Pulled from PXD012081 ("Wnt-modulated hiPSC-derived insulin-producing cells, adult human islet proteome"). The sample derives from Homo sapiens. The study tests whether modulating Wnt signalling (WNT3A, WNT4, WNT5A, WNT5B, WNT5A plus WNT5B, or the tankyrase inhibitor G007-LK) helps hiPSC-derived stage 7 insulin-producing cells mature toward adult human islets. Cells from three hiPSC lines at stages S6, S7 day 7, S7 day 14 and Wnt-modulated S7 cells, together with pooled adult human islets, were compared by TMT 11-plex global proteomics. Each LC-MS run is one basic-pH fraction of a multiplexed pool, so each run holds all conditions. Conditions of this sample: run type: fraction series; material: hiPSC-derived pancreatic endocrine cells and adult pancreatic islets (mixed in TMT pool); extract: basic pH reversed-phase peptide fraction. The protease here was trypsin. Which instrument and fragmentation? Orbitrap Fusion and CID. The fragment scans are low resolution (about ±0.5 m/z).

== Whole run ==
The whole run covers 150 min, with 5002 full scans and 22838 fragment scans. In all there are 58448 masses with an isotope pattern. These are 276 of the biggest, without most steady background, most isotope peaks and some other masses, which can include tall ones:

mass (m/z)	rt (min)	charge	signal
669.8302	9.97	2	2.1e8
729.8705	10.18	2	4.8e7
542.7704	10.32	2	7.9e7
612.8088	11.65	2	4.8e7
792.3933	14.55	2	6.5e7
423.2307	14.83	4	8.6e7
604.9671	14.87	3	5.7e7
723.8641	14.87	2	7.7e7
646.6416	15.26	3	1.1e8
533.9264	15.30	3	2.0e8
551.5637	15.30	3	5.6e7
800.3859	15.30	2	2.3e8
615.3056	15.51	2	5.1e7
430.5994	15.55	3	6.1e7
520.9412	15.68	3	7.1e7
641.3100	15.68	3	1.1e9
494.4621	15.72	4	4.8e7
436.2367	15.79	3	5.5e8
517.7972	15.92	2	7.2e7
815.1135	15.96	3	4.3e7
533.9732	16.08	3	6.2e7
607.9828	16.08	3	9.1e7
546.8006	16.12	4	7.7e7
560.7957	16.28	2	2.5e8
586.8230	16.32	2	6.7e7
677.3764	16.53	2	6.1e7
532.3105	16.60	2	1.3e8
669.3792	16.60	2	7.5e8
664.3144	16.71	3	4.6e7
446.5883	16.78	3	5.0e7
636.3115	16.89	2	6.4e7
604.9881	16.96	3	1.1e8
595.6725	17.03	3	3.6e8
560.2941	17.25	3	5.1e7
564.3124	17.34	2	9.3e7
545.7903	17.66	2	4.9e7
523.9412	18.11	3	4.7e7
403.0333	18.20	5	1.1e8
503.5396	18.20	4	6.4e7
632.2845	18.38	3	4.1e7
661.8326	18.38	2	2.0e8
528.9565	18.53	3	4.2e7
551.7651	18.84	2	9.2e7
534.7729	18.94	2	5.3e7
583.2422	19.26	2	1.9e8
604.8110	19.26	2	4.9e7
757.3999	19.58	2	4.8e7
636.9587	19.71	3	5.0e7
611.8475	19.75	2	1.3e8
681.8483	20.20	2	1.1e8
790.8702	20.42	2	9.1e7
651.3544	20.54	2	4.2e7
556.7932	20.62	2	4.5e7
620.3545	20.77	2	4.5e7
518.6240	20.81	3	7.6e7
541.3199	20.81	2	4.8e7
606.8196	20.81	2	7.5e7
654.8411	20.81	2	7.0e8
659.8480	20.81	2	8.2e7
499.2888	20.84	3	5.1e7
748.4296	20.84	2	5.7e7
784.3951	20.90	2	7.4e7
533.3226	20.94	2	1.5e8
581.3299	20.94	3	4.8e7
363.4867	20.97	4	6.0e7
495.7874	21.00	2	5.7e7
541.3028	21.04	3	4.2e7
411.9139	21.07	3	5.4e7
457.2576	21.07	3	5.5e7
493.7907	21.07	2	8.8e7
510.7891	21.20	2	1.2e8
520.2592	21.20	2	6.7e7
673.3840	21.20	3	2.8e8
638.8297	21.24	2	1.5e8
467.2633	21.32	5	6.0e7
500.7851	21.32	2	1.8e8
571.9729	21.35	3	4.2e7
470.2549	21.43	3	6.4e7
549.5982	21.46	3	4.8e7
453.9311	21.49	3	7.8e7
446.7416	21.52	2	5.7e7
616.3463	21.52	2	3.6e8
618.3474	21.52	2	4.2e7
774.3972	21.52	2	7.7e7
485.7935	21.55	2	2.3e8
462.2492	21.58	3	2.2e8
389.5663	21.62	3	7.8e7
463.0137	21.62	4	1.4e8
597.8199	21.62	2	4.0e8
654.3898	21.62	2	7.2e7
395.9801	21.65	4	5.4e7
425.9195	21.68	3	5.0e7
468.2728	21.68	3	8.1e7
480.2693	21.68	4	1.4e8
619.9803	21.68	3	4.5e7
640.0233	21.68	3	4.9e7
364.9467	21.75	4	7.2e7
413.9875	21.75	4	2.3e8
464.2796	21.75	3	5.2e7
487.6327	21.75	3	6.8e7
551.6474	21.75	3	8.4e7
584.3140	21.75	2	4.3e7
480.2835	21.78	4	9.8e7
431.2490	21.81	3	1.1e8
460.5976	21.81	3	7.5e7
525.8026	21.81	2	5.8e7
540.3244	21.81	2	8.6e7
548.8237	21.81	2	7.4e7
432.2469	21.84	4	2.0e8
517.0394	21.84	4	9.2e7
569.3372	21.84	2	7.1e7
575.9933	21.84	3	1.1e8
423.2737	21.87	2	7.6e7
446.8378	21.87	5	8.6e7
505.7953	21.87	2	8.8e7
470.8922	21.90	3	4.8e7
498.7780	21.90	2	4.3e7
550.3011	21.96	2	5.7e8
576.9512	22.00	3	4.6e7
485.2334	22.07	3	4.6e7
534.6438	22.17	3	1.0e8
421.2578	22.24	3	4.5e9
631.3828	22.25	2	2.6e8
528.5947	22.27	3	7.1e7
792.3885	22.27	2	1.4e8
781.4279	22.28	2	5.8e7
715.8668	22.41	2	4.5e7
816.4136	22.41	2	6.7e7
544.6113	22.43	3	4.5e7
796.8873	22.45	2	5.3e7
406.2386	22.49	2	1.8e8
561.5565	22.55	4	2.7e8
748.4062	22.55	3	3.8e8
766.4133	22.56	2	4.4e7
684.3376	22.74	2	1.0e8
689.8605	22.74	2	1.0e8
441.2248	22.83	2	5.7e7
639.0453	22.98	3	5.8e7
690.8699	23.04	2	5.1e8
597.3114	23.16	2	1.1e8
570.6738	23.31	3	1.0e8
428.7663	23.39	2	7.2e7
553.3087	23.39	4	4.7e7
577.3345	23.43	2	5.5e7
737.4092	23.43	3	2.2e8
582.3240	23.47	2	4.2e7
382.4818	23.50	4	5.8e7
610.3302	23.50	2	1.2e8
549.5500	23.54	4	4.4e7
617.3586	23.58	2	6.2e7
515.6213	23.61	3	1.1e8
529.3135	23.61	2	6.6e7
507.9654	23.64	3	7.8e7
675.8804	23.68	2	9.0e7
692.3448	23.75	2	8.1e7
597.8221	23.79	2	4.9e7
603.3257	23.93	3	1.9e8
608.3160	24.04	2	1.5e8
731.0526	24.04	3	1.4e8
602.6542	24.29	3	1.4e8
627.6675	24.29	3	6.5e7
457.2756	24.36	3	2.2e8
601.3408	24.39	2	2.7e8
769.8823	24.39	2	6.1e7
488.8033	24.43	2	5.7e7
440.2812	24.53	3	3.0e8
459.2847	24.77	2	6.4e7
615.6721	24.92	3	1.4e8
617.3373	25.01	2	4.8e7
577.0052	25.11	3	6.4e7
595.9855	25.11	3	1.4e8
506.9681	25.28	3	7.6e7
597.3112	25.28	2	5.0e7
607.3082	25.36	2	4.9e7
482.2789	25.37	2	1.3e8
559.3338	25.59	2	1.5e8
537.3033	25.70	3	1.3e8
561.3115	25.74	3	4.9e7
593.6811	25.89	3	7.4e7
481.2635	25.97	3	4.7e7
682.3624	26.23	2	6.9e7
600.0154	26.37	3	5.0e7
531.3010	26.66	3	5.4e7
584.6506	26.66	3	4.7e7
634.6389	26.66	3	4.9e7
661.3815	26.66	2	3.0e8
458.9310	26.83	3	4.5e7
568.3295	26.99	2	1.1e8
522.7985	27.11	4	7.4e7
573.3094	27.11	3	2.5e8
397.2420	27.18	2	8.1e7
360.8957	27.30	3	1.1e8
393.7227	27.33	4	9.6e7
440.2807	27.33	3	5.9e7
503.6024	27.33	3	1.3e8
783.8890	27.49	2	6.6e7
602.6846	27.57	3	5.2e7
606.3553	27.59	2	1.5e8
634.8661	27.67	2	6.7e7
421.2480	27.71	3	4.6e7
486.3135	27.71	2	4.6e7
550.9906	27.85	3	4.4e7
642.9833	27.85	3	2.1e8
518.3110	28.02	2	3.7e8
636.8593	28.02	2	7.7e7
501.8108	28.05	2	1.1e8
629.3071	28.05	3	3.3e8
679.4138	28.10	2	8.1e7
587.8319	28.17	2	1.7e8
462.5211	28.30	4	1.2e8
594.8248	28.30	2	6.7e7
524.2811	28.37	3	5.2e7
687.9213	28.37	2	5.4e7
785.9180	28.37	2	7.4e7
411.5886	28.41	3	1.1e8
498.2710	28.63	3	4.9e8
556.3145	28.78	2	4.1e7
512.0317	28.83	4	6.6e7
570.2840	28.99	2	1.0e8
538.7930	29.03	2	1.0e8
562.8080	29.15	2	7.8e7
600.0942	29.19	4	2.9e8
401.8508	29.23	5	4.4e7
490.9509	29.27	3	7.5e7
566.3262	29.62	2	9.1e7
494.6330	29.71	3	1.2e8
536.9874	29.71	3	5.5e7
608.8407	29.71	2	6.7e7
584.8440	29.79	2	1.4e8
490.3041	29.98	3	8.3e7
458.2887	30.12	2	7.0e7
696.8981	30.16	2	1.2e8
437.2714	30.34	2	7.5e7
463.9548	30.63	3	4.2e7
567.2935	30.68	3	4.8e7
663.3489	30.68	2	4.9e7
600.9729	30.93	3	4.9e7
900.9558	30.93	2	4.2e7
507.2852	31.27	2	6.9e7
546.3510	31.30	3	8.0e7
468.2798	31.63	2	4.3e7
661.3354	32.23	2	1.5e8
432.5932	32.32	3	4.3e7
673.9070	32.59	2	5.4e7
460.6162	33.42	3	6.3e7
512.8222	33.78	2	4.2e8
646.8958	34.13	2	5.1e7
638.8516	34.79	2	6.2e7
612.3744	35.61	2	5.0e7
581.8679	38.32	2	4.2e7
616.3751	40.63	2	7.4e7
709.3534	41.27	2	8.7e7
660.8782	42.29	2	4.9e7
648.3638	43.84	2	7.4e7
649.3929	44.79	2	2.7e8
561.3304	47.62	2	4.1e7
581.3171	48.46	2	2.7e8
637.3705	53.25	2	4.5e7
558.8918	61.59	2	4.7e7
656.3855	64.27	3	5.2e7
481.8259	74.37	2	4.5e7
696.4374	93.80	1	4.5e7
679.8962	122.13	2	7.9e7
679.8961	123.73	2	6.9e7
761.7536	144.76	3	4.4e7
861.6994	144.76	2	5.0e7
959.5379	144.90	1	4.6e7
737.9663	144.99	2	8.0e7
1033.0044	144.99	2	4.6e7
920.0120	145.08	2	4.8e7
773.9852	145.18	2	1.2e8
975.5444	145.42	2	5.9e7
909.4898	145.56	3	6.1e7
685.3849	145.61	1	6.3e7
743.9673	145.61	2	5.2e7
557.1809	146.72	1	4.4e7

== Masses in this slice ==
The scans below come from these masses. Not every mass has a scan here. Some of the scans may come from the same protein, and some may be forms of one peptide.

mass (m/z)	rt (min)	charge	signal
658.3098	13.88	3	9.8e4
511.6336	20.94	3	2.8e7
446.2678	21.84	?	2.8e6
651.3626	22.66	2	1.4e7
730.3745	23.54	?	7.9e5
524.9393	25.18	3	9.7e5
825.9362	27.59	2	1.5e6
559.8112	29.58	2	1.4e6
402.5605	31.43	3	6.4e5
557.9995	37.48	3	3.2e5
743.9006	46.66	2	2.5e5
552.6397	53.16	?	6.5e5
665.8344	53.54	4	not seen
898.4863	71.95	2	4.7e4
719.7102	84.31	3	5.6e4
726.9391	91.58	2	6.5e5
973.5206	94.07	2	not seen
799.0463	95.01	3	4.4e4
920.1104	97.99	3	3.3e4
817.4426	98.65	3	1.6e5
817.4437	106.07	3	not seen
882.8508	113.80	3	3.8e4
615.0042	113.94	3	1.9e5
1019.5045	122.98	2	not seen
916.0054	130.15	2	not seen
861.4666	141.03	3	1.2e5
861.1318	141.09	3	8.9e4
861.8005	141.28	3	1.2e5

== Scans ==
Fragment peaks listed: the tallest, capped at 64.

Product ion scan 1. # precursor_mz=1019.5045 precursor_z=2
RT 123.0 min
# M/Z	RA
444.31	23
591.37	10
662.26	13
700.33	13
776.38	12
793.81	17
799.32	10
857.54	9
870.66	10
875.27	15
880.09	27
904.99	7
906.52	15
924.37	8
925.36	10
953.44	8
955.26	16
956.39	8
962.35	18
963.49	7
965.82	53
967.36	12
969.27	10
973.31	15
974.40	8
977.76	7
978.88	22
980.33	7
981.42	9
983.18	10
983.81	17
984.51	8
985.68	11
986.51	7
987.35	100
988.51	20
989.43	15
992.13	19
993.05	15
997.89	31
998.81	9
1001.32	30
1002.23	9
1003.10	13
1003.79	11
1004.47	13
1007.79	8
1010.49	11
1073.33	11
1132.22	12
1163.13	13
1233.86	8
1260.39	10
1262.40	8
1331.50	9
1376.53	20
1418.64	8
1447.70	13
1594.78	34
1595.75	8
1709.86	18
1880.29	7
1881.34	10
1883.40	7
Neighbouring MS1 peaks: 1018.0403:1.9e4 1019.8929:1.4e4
Ranked matches: {"(+229.16)-VDFANVQEQASWVC(+57.02)R": "near certain"}
From: MHC class II regulatory factor RFX1 (RFX1, P22670)
Fragment annotation: 906.52 is y7 | 1262.40 is y10 | 1376.53 is y11 | 1447.70 is y12 | 1594.78 is y13 | 1709.86 is y14 | 444.31 is b2 | 591.37 is b3 | 662.26 is b4 | 776.38 is b5 | 875.27 is b6 | 1260.39 is b9 | 1331.50 is b10 | 1418.64 is b11 | 857.54 is b6-H2O | 1010.49 is p-H2O(2+) | 1595.75 is y13 iso1

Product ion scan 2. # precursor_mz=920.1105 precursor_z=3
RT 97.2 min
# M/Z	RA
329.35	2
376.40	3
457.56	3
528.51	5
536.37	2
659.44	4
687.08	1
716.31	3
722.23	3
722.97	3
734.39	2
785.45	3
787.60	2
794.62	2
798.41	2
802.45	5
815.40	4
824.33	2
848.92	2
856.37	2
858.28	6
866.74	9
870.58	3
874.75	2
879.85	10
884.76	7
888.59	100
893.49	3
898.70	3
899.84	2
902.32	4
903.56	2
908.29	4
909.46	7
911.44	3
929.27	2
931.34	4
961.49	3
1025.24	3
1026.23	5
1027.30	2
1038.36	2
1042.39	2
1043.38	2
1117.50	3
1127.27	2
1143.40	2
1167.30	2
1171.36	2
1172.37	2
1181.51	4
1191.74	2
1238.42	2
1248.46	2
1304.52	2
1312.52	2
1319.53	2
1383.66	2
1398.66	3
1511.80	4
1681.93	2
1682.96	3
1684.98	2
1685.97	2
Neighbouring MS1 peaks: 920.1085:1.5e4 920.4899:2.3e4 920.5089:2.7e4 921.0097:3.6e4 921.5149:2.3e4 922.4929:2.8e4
Ranked matches: {"(+229.16)-IAELEEEQSQGSTTN(+0.98)SDWM(+15.99)K(+229.16)": "likely", "(+229.16)-IAELEEEQSQGSTTN(+0.98)SDW(+15.99)MK(+229.16)": "long shot"}
Positional isomers that this scan does not fully resolve.
From: Microtubule-associated protein 1B (MAP1B, P46821)
Fragment annotation, taking the likeliest candidate: 376.40 is y1 | 911.44 is y5 | 794.62 is y12(2+) | 785.45 is b5 | 866.74 is b14(2+) | 893.49 is y5-H2O

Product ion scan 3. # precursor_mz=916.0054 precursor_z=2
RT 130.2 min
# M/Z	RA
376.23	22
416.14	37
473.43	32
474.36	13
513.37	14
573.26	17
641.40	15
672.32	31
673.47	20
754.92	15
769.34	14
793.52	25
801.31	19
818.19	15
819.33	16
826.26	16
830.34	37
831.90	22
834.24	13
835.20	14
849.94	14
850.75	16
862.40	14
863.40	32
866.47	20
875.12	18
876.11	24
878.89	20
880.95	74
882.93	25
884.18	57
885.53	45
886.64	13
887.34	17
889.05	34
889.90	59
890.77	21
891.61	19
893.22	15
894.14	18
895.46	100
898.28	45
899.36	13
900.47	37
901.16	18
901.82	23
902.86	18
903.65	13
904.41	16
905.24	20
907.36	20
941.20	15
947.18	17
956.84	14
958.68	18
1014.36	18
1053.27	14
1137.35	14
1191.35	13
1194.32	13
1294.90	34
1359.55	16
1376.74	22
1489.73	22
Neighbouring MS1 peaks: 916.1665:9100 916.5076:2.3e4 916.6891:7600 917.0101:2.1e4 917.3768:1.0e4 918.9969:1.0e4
Ranked matches: {"(+229.16)-LEALLDEC(+57.02)ANPK(+229.16)": "very likely"}
From: Divergent protein kinase domain 2A (DIPK2A, Q8NDZ4)
Fragment annotation: 376.23 is y1 | 473.43 is y2 | 818.19 is y5 | 1359.55 is y10 | 769.34 is b5 | 641.40 is y4-NH3 | 801.31 is y5-NH3 | 866.47 is b6-H2O

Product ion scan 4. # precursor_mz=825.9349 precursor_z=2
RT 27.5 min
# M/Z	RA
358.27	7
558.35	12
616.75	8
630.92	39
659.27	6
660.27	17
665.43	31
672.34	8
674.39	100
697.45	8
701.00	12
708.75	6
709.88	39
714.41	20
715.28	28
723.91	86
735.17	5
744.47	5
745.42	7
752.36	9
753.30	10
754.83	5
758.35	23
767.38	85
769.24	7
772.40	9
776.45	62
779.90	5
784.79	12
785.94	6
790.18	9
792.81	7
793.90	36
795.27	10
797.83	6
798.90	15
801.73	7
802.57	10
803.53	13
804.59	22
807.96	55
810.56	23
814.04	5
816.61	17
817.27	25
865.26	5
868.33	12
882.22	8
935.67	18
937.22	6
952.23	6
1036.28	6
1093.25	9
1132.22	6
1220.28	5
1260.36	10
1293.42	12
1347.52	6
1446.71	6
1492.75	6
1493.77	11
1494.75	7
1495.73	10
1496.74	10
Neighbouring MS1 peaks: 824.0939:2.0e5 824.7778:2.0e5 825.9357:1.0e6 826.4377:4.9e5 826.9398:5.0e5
Ranked matches: {"(+229.16)-QAERPASYQSVSV": "near certain"}
From: Serine racemase (SRR, Q9GZT4)
Fragment annotation: 769.24 is y7 | 1293.42 is y12 | 358.27 is b1 | 558.35 is b3 | 714.41 is b4 | 630.92 is b9(2+) | 1347.52 is b10 | 674.39 is b10(2+) | 1446.71 is b11 | 723.91 is b11(2+) | 767.38 is b12(2+) | 752.36 is y7-NH3 | 697.45 is b4-NH3 | 817.27 is p-H2O(2+)

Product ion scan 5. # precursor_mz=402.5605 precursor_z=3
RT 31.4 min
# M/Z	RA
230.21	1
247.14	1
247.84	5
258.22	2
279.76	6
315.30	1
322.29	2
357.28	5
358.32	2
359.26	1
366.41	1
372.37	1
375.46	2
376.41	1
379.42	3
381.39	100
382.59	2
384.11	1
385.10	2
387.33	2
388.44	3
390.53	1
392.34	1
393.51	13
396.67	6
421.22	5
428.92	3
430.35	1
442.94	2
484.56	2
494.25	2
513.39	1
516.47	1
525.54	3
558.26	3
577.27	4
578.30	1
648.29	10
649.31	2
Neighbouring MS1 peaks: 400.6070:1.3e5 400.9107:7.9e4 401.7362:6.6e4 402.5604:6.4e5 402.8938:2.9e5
Ranked matches: {"(+229.16)-LSFAHVM(+15.99)R": "near certain"}
From: Zinc finger MYM-type protein 4 (ZMYM4, Q5VZL5)
Fragment annotation: 421.22 is y3 | 558.26 is y4 | 279.76 is y4(2+) | 577.27 is b3 | 648.29 is b4 | 393.51 is b5(2+) | 442.94 is b6(2+) | 578.30 is b3 iso1 | 649.31 is b4 iso1

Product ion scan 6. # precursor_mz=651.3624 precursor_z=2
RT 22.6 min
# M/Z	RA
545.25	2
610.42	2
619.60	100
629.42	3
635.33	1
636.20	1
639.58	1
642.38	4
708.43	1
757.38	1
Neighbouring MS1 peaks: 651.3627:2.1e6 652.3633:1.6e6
Ranked matches: {"(+229.16)-SVEYAM(+15.99)K(+229.16)": "very likely"}
From: DNA ligase 3 (LIG3, P49916)
Fragment annotation: 642.38 is p-H2O(2+)

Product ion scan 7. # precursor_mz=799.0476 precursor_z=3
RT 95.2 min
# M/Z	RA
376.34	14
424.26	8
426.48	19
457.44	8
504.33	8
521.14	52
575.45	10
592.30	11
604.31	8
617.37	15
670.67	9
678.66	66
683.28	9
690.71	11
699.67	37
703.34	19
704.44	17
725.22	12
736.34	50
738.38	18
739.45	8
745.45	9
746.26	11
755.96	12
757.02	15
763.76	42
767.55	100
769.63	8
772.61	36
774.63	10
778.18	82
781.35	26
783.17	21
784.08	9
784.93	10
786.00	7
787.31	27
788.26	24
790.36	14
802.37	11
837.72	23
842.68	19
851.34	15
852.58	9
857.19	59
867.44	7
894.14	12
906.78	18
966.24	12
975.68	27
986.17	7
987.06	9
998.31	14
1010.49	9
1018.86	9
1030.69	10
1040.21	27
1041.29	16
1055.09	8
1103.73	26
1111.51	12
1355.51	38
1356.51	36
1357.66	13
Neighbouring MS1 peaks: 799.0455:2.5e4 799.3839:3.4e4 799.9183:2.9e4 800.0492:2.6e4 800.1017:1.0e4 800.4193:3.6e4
Ranked matches: {"(+42.01)-M(+15.99)FSC(+57.02)VK(+229.16)PYEDQNYSALR": "near certain"}
From: Calpain-5 (CAPN5, O15484)
Fragment annotation: 851.34 is y7 | 426.48 is y7(2+) | 1355.51 is y11 | 678.66 is y11(2+) | 857.19 is y12(2+) | 906.78 is y13(2+) | 1103.73 is y16(2+) | 736.34 is y16(3+) | 424.26 is b3 | 683.28 is b5 | 521.14 is b6(2+) | 772.61 is b10(2+) | 894.14 is b12(2+) | 975.68 is b13(2+) | 1018.86 is b14(2+) | 1111.51 is b16(2+) | 592.30 is y5-NH3 | 763.76 is b10-H2O(2+) | 1356.51 is y11 iso1

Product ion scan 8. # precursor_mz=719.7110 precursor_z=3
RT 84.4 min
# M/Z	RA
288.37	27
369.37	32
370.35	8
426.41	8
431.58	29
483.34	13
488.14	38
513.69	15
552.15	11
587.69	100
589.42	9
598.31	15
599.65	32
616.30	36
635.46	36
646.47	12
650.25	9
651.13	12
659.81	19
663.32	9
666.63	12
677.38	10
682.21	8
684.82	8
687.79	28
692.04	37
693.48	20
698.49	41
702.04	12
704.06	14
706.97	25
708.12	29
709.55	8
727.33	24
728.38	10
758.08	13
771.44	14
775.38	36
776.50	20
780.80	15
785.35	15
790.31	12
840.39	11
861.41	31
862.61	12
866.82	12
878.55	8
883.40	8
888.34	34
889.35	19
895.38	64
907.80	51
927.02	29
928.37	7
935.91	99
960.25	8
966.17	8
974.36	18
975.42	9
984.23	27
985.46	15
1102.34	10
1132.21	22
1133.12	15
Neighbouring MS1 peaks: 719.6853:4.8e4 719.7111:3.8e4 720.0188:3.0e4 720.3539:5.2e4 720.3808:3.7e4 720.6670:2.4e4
Ranked matches: {"(+229.16)-M(+15.99)TQALALQAGSLEDGGPPR": "near certain"}
From: Liprin-alpha-3 (PPFIA3, O75145)
Fragment annotation: 369.37 is y3 | 426.41 is y4 | 483.34 is y5 | 598.31 is y6 | 727.33 is y7 | 984.23 is y10 | 684.82 is y14(2+) | 677.38 is b4 | 790.31 is b5 | 861.41 is b6 | 974.36 is b7 | 587.69 is b9(2+) | 616.30 is b10(2+) | 895.38 is b16(2+) | 706.97 is b12-H2O(2+) | 771.44 is b13-H2O(2+) | 840.39 is y8 or y17(2+) | 370.35 is y3 iso1 | 728.38 is y7 iso1 | 975.42 is b7 iso1

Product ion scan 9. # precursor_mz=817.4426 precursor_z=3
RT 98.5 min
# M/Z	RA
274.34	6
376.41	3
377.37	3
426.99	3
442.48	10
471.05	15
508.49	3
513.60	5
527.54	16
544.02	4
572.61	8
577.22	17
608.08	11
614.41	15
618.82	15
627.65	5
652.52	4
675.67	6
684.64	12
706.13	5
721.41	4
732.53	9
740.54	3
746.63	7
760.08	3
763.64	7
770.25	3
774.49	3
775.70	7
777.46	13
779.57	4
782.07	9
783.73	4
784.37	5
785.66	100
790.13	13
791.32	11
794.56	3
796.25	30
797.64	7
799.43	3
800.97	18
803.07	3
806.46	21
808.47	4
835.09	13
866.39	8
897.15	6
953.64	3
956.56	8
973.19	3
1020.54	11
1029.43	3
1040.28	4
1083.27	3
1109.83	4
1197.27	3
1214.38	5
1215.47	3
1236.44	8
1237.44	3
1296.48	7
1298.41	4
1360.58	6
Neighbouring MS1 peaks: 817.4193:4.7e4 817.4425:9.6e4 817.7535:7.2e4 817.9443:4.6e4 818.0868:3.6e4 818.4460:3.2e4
Ranked matches: {"(+229.16)-LW(+15.99)AHVYAGAPVSSPEYTK(+229.16)": "likely", "(+229.16)-LWAH(+15.99)VYAGAPVSSPEYTK(+229.16)": "long shot"}
Positional isomers that this scan does not fully resolve.
From: Ubiquitin-conjugating enzyme E2 K (UBE2K, P61086), if the peptide is right
Fragment annotation, taking the likeliest candidate: 376.41 is y1 | 866.39 is y5 | 618.82 is y9(2+) | 377.37 is b4(2+) | 572.61 is b8(2+) | 608.08 is b9(2+) | 706.13 is b11(2+)

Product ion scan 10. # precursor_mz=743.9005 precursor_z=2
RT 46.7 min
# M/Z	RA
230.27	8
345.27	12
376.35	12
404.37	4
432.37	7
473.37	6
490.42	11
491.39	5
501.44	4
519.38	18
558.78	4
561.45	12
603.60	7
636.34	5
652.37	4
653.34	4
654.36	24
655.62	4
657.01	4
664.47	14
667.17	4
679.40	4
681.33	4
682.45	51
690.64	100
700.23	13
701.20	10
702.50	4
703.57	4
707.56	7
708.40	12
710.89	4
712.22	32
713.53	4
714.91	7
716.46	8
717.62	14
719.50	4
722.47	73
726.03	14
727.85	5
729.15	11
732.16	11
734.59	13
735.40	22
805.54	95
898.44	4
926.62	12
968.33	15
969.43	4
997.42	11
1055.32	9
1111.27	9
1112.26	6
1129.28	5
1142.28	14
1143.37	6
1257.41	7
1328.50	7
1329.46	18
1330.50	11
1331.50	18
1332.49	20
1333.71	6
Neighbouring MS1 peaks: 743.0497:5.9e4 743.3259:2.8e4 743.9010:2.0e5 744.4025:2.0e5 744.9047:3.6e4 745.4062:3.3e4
Ranked matches: {"(+229.16)-DSSYPFANK(+229.16)": "near certain"}
From: Zinc finger MYM-type protein 4 (ZMYM4, Q5VZL5)
Fragment annotation: 376.35 is y1 | 490.42 is y2 | 561.45 is y3 | 708.40 is y4 | 805.54 is y5 | 345.27 is b1 | 432.37 is b2 | 519.38 is b3 | 682.45 is b4 | 926.62 is b6 | 997.42 is b7 | 473.37 is y2-NH3 | 501.44 is b3-H2O | 664.47 is b4-H2O | 404.37 is a2 | 654.36 is a4 | 898.44 is a6

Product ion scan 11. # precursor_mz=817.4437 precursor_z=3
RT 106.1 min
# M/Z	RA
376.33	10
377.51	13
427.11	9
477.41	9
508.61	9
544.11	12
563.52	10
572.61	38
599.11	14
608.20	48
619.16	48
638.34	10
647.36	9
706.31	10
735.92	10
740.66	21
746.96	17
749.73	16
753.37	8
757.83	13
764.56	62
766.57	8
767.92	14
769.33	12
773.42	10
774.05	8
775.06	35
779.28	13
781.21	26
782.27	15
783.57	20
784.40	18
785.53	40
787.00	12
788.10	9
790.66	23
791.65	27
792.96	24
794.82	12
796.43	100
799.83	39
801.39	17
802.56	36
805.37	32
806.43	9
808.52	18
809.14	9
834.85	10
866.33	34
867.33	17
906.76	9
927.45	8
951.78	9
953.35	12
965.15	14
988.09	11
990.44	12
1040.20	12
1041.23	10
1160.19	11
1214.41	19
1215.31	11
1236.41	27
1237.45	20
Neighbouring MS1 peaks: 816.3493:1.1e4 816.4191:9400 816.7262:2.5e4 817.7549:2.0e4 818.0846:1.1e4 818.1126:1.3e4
Ranked matches: {"(+229.16)-LW(+15.99)AHVYAGAPVSSPEYTK(+229.16)": "likely", "(+229.16)-LWAH(+15.99)VYAGAPVSSPEYTK(+229.16)": "long shot"}
Positional isomers that this scan does not fully resolve.
From: Ubiquitin-conjugating enzyme E2 K (UBE2K, P61086), if the peptide is right
Fragment annotation, taking the likeliest candidate: 769.33 is y4 | 866.33 is y5 | 1040.20 is y7 | 1236.41 is y9 | 619.16 is y9(2+) | 799.83 is y13(2+) | 753.37 is b4 | 572.61 is b8(2+) | 1214.41 is b9 | 608.20 is b9(2+) | 792.96 is b13(2+) | 647.36 is b10-H2O(2+) | 953.35 is y6 or y16(2+) | 867.33 is y5 iso1 | 1215.31 is b9 iso1 | 1237.45 is y9 iso1

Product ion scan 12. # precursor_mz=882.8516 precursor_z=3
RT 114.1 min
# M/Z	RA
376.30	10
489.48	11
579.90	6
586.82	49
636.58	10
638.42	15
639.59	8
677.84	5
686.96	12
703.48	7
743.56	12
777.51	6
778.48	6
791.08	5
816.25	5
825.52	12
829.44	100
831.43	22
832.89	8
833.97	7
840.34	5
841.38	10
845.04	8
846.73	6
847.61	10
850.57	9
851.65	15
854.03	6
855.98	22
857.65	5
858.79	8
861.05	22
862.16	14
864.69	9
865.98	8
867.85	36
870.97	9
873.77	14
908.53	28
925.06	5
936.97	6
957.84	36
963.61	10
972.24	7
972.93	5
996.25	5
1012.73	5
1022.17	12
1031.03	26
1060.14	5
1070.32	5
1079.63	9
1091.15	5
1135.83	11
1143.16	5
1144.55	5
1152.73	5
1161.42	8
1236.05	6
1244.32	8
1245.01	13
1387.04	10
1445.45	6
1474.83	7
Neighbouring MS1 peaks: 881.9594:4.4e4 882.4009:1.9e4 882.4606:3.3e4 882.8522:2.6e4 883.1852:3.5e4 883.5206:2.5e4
Ranked matches: {"(+229.16)-IQDGK(+229.16)GDVTITNDGATILK(+229.16)": "near certain"}
From: T-complex protein 1 subunit delta (CCT4, P50991)
Fragment annotation: 376.30 is y1 | 489.48 is y2 | 703.48 is y4 | 831.43 is y6 | 1474.83 is y12 | 1031.03 is y16(2+) | 1152.73 is y18(2+) | 586.82 is b7(2+) | 636.58 is b8(2+) | 686.96 is b9(2+) | 743.56 is b10(2+) | 908.53 is b13(2+) | 936.97 is b14(2+) | 1022.17 is y16-H2O(2+) | 963.61 is b15-H2O(2+) | 1079.63 is b17(2+) or y17-H2O(2+)

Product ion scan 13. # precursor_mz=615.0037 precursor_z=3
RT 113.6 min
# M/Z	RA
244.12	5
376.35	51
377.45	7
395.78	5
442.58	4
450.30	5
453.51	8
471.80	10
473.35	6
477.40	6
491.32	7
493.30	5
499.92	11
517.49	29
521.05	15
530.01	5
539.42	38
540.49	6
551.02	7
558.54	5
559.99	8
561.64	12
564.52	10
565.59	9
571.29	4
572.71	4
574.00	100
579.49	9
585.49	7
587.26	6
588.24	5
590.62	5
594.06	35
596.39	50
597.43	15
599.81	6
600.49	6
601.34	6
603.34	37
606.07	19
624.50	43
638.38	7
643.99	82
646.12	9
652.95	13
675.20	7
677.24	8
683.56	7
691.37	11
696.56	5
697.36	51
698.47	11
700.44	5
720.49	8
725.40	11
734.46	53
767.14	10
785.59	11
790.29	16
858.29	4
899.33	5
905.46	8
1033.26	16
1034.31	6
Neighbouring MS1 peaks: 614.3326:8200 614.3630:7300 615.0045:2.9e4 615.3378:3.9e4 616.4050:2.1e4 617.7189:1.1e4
Ranked matches: {"(+229.16)-FNAEVDQITGYK(+229.16)": "near certain"}
From: cGMP-specific 3',5'-cyclic phosphodiesterase (PDE5A, O76074)
Fragment annotation: 376.35 is y1 | 539.42 is y2 | 596.39 is y3 | 697.36 is y4 | 491.32 is b2 | 691.37 is b4 | 790.29 is b5 | 905.46 is b6 | 453.51 is b6(2+) | 517.49 is b7(2+) | 574.00 is b8(2+) | 624.50 is b9(2+) | 652.95 is b10(2+) | 579.49 is y3-NH3 | 473.35 is b2-H2O | 643.99 is b10-H2O(2+) | 377.45 is y1 iso1 | 540.49 is y2 iso1 | 597.43 is y3 iso1 | 698.47 is y4 iso1

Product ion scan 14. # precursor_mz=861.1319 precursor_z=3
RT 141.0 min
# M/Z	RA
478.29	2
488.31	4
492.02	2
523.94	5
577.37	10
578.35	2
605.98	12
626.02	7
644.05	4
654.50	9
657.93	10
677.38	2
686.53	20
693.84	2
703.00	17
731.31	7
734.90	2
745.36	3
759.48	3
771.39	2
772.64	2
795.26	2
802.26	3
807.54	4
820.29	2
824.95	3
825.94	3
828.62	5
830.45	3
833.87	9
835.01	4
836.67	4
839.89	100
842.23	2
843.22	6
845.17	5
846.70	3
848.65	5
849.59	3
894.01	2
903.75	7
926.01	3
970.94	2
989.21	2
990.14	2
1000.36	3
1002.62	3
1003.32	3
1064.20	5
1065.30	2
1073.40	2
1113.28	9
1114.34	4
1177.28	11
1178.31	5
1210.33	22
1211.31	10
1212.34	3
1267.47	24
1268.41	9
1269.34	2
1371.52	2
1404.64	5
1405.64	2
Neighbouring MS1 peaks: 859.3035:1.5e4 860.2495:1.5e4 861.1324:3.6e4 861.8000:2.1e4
Ranked matches: {"(+229.16)-TFVPAM(+15.99)TAIHGPPITAPVVC(+57.02)TR": "near certain"}
From: Mediator of RNA polymerase II transcription subunit 15 (MED15, Q96RN5)
Fragment annotation: 731.31 is y6 | 802.26 is y7 | 1113.28 is y10 | 1210.33 is y11 | 605.98 is y11(2+) | 1267.47 is y12 | 1404.64 is y13 | 703.00 is y13(2+) | 759.48 is y14(2+) | 577.37 is b3 | 745.36 is b5 | 1177.28 is b9 | 657.93 is b10(2+) | 1371.52 is b11 | 686.53 is b11(2+) | 734.90 is b12(2+) | 839.89 is b14(2+) | 926.01 is b16(2+) | 1073.40 is b19(2+) | 578.35 is b3 iso1 | 1114.34 is y10 iso1 | 1178.31 is b9 iso1 | 1211.31 is y11 iso1 | 1268.41 is y12 iso1 | 1405.64 is y13 iso1

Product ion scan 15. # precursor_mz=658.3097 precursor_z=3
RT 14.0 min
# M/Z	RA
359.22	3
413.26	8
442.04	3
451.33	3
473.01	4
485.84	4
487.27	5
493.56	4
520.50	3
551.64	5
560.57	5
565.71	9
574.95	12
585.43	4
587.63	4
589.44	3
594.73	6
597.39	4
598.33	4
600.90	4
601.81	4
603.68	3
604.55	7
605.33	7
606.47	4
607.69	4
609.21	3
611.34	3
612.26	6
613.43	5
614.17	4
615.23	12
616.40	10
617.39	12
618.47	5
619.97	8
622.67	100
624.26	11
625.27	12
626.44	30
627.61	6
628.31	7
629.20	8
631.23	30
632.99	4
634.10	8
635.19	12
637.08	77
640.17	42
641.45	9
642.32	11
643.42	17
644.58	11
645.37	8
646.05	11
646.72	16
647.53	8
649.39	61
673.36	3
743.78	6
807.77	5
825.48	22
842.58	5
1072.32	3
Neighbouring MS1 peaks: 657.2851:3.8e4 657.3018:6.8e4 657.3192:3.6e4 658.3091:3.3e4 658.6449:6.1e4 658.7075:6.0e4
Ranked matches: {"(+229.16)-GHTESC(+57.02)SC(+57.02)PLQQSPR": "very likely"}
From: cGMP-specific 3',5'-cyclic phosphodiesterase (PDE5A, O76074)
Fragment annotation: 359.22 is y3 | 487.27 is y4 | 615.23 is y5 | 825.48 is y7 | 413.26 is y7(2+) | 574.95 is b8(2+) | 597.39 is y5-H2O | 598.33 is y5-NH3 | 565.71 is b8-H2O(2+) | 626.44 is a4

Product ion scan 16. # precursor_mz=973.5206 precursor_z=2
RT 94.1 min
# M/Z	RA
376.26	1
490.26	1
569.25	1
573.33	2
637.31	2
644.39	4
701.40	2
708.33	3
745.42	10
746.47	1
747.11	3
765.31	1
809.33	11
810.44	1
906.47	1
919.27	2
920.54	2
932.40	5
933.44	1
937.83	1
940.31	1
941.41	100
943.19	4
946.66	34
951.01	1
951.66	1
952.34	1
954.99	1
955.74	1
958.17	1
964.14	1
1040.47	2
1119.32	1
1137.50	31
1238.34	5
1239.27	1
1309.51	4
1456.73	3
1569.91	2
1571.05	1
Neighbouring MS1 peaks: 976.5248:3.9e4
Ranked matches: {"(+229.16)-M(+15.99)LFATPPSSTYEK(+229.16)": "near certain"}
From: Regulator of microtubule dynamics protein 1 (RMDN1, Q96DB5)
Fragment annotation: 943.19 is y6 | 1137.50 is y8 | 1238.34 is y9 | 1309.51 is y10 | 1456.73 is y11 | 637.31 is b3 | 708.33 is b4 | 809.33 is b5 | 906.47 is b6 | 810.44 is b5 iso1 | 1239.27 is y9 iso1

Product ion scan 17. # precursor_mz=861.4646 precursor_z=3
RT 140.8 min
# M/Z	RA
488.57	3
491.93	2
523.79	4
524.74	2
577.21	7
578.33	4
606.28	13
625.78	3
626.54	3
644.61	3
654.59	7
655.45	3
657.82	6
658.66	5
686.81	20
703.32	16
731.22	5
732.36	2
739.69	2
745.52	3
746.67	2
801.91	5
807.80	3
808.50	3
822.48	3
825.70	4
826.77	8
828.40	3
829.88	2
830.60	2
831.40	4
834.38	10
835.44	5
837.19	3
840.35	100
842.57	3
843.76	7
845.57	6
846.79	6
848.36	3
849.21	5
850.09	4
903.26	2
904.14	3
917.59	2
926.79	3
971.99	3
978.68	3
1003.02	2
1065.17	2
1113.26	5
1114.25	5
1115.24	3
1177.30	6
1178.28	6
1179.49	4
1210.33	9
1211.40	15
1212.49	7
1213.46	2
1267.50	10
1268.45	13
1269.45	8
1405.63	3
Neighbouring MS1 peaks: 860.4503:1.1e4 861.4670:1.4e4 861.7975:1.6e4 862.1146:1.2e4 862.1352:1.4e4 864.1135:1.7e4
Ranked matches: {"(+229.16)-TFVPAM(+15.99)TAIHGPPITAPVVC(+57.02)TR with an M+1 precursor": "long shot"}
From: Mediator of RNA polymerase II transcription subunit 15 (MED15, Q96RN5), if the peptide is right
Fragment annotation: 731.22 is y6 | 903.26 is y8 | 1113.26 is y10 | 1210.33 is y11 | 606.28 is y11(2+) | 1267.50 is y12 | 703.32 is y13(2+) | 577.21 is b3 | 1177.30 is b9 | 686.81 is b11(2+) | 840.35 is b14(2+) | 732.36 is y6 iso1

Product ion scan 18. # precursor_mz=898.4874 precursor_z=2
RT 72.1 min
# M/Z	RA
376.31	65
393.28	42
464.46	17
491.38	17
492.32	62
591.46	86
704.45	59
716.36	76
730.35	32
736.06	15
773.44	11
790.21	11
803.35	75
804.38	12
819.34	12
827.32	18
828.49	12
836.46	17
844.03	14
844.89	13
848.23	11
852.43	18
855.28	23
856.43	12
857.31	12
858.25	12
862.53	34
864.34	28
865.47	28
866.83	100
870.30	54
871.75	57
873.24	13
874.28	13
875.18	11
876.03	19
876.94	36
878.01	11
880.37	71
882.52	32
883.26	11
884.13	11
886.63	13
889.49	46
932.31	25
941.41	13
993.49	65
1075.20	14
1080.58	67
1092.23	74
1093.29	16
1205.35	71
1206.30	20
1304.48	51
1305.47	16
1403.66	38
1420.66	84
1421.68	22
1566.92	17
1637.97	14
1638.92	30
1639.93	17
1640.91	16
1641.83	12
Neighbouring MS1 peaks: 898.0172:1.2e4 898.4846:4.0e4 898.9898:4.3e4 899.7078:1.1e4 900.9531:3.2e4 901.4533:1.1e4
Ranked matches: {"(+229.16)-YVVLC(+57.02)ESPQDK(+229.16)": "near certain"}
From: TBC1 domain family member 15 (TBC1D15, Q8TC07)
Fragment annotation: 376.31 is y1 | 491.38 is y2 | 716.36 is y4 | 803.35 is y5 | 932.31 is y6 | 1092.23 is y7 | 1205.35 is y8 | 1304.48 is y9 | 1403.66 is y10 | 393.28 is b1 | 492.32 is b2 | 591.46 is b3 | 704.45 is b4 | 864.34 is b5 | 993.49 is b6 | 1080.58 is b7 | 1420.66 is b10 | 464.46 is a2 | 836.46 is a5 | 889.49 is p-H2O(2+) | 804.38 is y5 iso1 | 1093.29 is y7 iso1 | 1206.30 is y8 iso1 | 1305.47 is y9 iso1 | 1421.68 is b10 iso1

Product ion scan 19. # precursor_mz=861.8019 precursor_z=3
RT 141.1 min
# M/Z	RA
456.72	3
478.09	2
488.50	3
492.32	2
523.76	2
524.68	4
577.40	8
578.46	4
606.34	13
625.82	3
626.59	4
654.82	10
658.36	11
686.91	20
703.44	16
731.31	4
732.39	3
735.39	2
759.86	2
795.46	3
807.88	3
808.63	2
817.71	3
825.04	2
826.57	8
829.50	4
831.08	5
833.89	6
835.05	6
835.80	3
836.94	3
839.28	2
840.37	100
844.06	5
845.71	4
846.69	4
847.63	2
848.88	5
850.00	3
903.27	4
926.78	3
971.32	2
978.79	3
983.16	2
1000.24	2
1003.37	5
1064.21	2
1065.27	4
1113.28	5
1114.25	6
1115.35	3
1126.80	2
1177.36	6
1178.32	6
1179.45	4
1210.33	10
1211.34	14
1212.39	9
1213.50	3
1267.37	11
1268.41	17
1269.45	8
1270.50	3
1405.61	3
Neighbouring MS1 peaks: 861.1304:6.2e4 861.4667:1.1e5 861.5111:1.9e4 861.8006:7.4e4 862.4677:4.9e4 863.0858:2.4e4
Ranked matches: {"(+229.16)-TFVPAM(+15.99)TAIHGPPITAPVVC(+57.02)TR with an M+2 precursor": "toss-up", "(+229.16)-TFVP(+15.99)AMTAIHGPPITAPVVC(+57.02)TR with an M+2 precursor": "long shot"}
Positional isomers that this scan does not fully resolve.
From: Mediator of RNA polymerase II transcription subunit 15 (MED15, Q96RN5), if the peptide is right
Fragment annotation, taking the likeliest candidate: 903.27 is y8 | 1113.28 is y10 | 1210.33 is y11 | 1267.37 is y12 | 478.09 is b2 | 1064.21 is b8 | 1177.36 is b9 | 840.37 is b14(2+)

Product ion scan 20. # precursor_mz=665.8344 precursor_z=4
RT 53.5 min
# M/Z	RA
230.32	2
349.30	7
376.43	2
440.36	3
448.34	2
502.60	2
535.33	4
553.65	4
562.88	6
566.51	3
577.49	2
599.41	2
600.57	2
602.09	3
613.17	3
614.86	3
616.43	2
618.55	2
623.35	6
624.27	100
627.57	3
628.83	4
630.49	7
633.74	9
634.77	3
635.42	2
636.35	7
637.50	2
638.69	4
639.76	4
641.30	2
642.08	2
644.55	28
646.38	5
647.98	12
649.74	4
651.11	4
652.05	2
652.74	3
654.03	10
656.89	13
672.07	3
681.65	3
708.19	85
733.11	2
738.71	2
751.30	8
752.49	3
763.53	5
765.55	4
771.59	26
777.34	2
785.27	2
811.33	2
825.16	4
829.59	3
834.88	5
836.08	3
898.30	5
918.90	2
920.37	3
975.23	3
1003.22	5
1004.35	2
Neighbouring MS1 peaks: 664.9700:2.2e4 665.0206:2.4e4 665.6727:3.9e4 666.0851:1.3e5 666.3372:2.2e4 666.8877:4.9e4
Ranked matches: {"(+229.16)-AFSEVPDRAPDSRPEEALDSSR": "near certain"}
From: Transmembrane protein 119 (TMEM119, Q4V9L6)
Fragment annotation: 349.30 is y3 | 777.34 is y7 | 624.27 is y11(2+) | 633.74 is y17(3+) | 448.34 is b2 | 535.33 is b3 | 763.53 is b5 | 708.19 is b11(2+) | 751.30 is b12(2+) | 771.59 is b19(3+) | 646.38 is b4-H2O

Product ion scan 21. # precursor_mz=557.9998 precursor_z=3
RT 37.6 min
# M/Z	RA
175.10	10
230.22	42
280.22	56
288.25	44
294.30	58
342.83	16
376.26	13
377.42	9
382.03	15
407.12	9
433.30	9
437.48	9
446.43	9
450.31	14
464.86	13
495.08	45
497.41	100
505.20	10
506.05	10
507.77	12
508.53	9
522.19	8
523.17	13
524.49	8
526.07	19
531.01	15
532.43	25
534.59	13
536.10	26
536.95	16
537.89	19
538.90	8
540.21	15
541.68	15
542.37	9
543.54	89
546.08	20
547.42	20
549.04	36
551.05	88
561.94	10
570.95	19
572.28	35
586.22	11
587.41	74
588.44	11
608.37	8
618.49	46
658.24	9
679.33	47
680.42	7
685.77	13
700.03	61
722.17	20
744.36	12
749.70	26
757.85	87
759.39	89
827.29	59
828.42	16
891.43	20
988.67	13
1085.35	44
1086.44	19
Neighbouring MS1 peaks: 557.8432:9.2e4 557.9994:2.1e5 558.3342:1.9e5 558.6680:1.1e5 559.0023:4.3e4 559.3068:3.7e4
Ranked matches: {"(+229.16)-K(+229.16)PPPDEIYVR": "near certain"}
From: Glutathione S-transferase A4 (GSTA4, O15217)
Fragment annotation: 175.10 is y1 | 679.33 is y5 | 891.43 is y7 | 446.43 is y7(2+) | 988.67 is y8 | 495.08 is y8(2+) | 1085.35 is y9 | 543.54 is y9(2+) | 587.41 is b1 | 294.30 is b1(2+) | 342.83 is b2(2+) | 497.41 is b5(2+) | 561.94 is b6(2+) | 618.49 is b7(2+) | 700.03 is b8(2+) | 749.70 is b9(2+) | 588.44 is b1 iso1 | 680.42 is y5 iso1 | 1086.44 is y9 iso1

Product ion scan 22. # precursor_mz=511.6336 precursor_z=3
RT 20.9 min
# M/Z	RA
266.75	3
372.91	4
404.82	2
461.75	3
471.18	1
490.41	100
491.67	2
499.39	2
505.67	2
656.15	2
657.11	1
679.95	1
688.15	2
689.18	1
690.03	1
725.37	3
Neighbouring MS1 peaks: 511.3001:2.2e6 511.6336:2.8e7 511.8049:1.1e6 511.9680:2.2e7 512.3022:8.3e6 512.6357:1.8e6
Ranked matches: {"(+229.16)-AVVPEM(+15.99)EK(+229.16)R": "very likely"}
From: Putative dehydrogenase/reductase SDR family member 4-like 1 (DHRS4L1, P0CG22) (or a close relative)
Fragment annotation: 266.75 is y2(2+) | 404.82 is y4(2+) | 499.39 is b3 | 725.37 is b5

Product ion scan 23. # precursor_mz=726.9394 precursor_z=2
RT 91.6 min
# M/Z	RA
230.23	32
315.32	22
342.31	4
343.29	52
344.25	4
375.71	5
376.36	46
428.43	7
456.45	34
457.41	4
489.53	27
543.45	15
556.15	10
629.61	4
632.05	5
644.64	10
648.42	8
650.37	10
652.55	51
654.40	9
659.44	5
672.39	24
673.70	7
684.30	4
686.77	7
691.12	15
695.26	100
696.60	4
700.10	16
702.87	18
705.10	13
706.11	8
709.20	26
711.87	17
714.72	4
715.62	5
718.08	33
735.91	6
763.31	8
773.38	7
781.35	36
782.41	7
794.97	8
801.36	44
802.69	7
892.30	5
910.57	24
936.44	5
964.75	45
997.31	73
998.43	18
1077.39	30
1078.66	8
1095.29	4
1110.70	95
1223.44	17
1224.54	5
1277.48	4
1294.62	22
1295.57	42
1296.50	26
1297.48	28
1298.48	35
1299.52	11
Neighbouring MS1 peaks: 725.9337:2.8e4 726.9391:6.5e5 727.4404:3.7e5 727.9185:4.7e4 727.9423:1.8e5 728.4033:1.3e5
Ranked matches: {"(+229.16)-IISEEYIK(+229.16)": "near certain"}
From: Archaemetzincin-2 (AMZ2, Q86W34)
Fragment annotation: 376.36 is y1 | 489.53 is y2 | 652.55 is y3 | 781.35 is y4 | 910.57 is y5 | 997.31 is y6 | 1110.70 is y7 | 556.15 is y7(2+) | 343.29 is b1 | 456.45 is b2 | 543.45 is b3 | 672.39 is b4 | 801.36 is b5 | 964.75 is b6 | 654.40 is b4-H2O | 315.32 is a1 | 428.43 is a2 | 718.08 is p-H2O(2+) | 457.41 is b2 iso1 | 782.41 is y4 iso1 | 998.43 is y6 iso1

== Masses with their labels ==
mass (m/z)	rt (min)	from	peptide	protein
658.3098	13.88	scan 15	(+229.16)-GHTESC(+57.02)SC(+57.02)PLQQSPR	PDE5A
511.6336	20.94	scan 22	(+229.16)-AVVPEM(+15.99)EK(+229.16)R	DHRS4L1 (or a close relative)
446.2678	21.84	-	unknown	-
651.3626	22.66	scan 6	(+229.16)-SVEYAM(+15.99)K(+229.16)	LIG3
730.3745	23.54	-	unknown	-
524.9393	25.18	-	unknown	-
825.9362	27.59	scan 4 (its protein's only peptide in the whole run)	(+229.16)-QAERPASYQSVSV	SRR (rests on one peptide)
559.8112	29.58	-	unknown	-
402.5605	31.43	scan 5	(+229.16)-LSFAHVM(+15.99)R	ZMYM4
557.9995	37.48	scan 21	(+229.16)-K(+229.16)PPPDEIYVR	GSTA4
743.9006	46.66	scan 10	(+229.16)-DSSYPFANK(+229.16)	ZMYM4
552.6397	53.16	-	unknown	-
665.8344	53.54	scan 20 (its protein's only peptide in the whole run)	(+229.16)-AFSEVPDRAPDSRPEEALDSSR	TMEM119 (rests on one peptide)
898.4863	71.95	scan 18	(+229.16)-YVVLC(+57.02)ESPQDK(+229.16)	TBC1D15
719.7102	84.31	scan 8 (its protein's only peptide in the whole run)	(+229.16)-M(+15.99)TQALALQAGSLEDGGPPR	PPFIA3 (rests on one peptide)
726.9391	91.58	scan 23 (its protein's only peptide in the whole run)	(+229.16)-IISEEYIK(+229.16)	AMZ2 (rests on one peptide)
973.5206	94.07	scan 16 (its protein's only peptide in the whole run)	(+229.16)-M(+15.99)LFATPPSSTYEK(+229.16)	RMDN1 (rests on one peptide)
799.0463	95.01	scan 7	(+42.01)-M(+15.99)FSC(+57.02)VK(+229.16)PYEDQNYSALR	CAPN5
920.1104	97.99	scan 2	(+229.16)-IAELEEEQSQGSTTN(+0.98)SDWM(+15.99)K(+229.16) (site uncertain)	MAP1B
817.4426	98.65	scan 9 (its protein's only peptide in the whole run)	(+229.16)-LW(+15.99)AHVYAGAPVSSPEYTK(+229.16) (uncertain)	UBE2K, if the peptide is right (rests on one peptide)
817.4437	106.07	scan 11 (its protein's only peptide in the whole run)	(+229.16)-LW(+15.99)AHVYAGAPVSSPEYTK(+229.16) (uncertain)	UBE2K, if the peptide is right (rests on one peptide)
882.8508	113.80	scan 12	(+229.16)-IQDGK(+229.16)GDVTITNDGATILK(+229.16)	CCT4
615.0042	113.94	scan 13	(+229.16)-FNAEVDQITGYK(+229.16)	PDE5A
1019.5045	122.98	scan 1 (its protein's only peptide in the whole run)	(+229.16)-VDFANVQEQASWVC(+57.02)R	RFX1 (rests on one peptide)
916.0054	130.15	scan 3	(+229.16)-LEALLDEC(+57.02)ANPK(+229.16)	DIPK2A
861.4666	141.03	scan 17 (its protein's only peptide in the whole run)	(+229.16)-TFVPAM(+15.99)TAIHGPPITAPVVC(+57.02)TR with an M+1 precursor (only a guess)	MED15, if the peptide is right (rests on one peptide)
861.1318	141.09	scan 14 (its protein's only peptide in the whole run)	(+229.16)-TFVPAM(+15.99)TAIHGPPITAPVVC(+57.02)TR	MED15 (rests on one peptide)
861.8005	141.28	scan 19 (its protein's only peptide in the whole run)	(+229.16)-TFVPAM(+15.99)TAIHGPPITAPVVC(+57.02)TR with an M+2 precursor (only a guess)	MED15, if the peptide is right (rests on one peptide)

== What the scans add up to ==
- Scans 5 and 10: 2 peptides of Zinc finger MYM-type protein 4 (ZMYM4, Q5VZL5). These scans cover residues 224-232 and 1402-1409 of its 1548 residues.
- Scans 13 and 15: 2 peptides of cGMP-specific 3',5'-cyclic phosphodiesterase (PDE5A, O76074). These scans cover residues 74-88 and 251-262 of its 875 residues.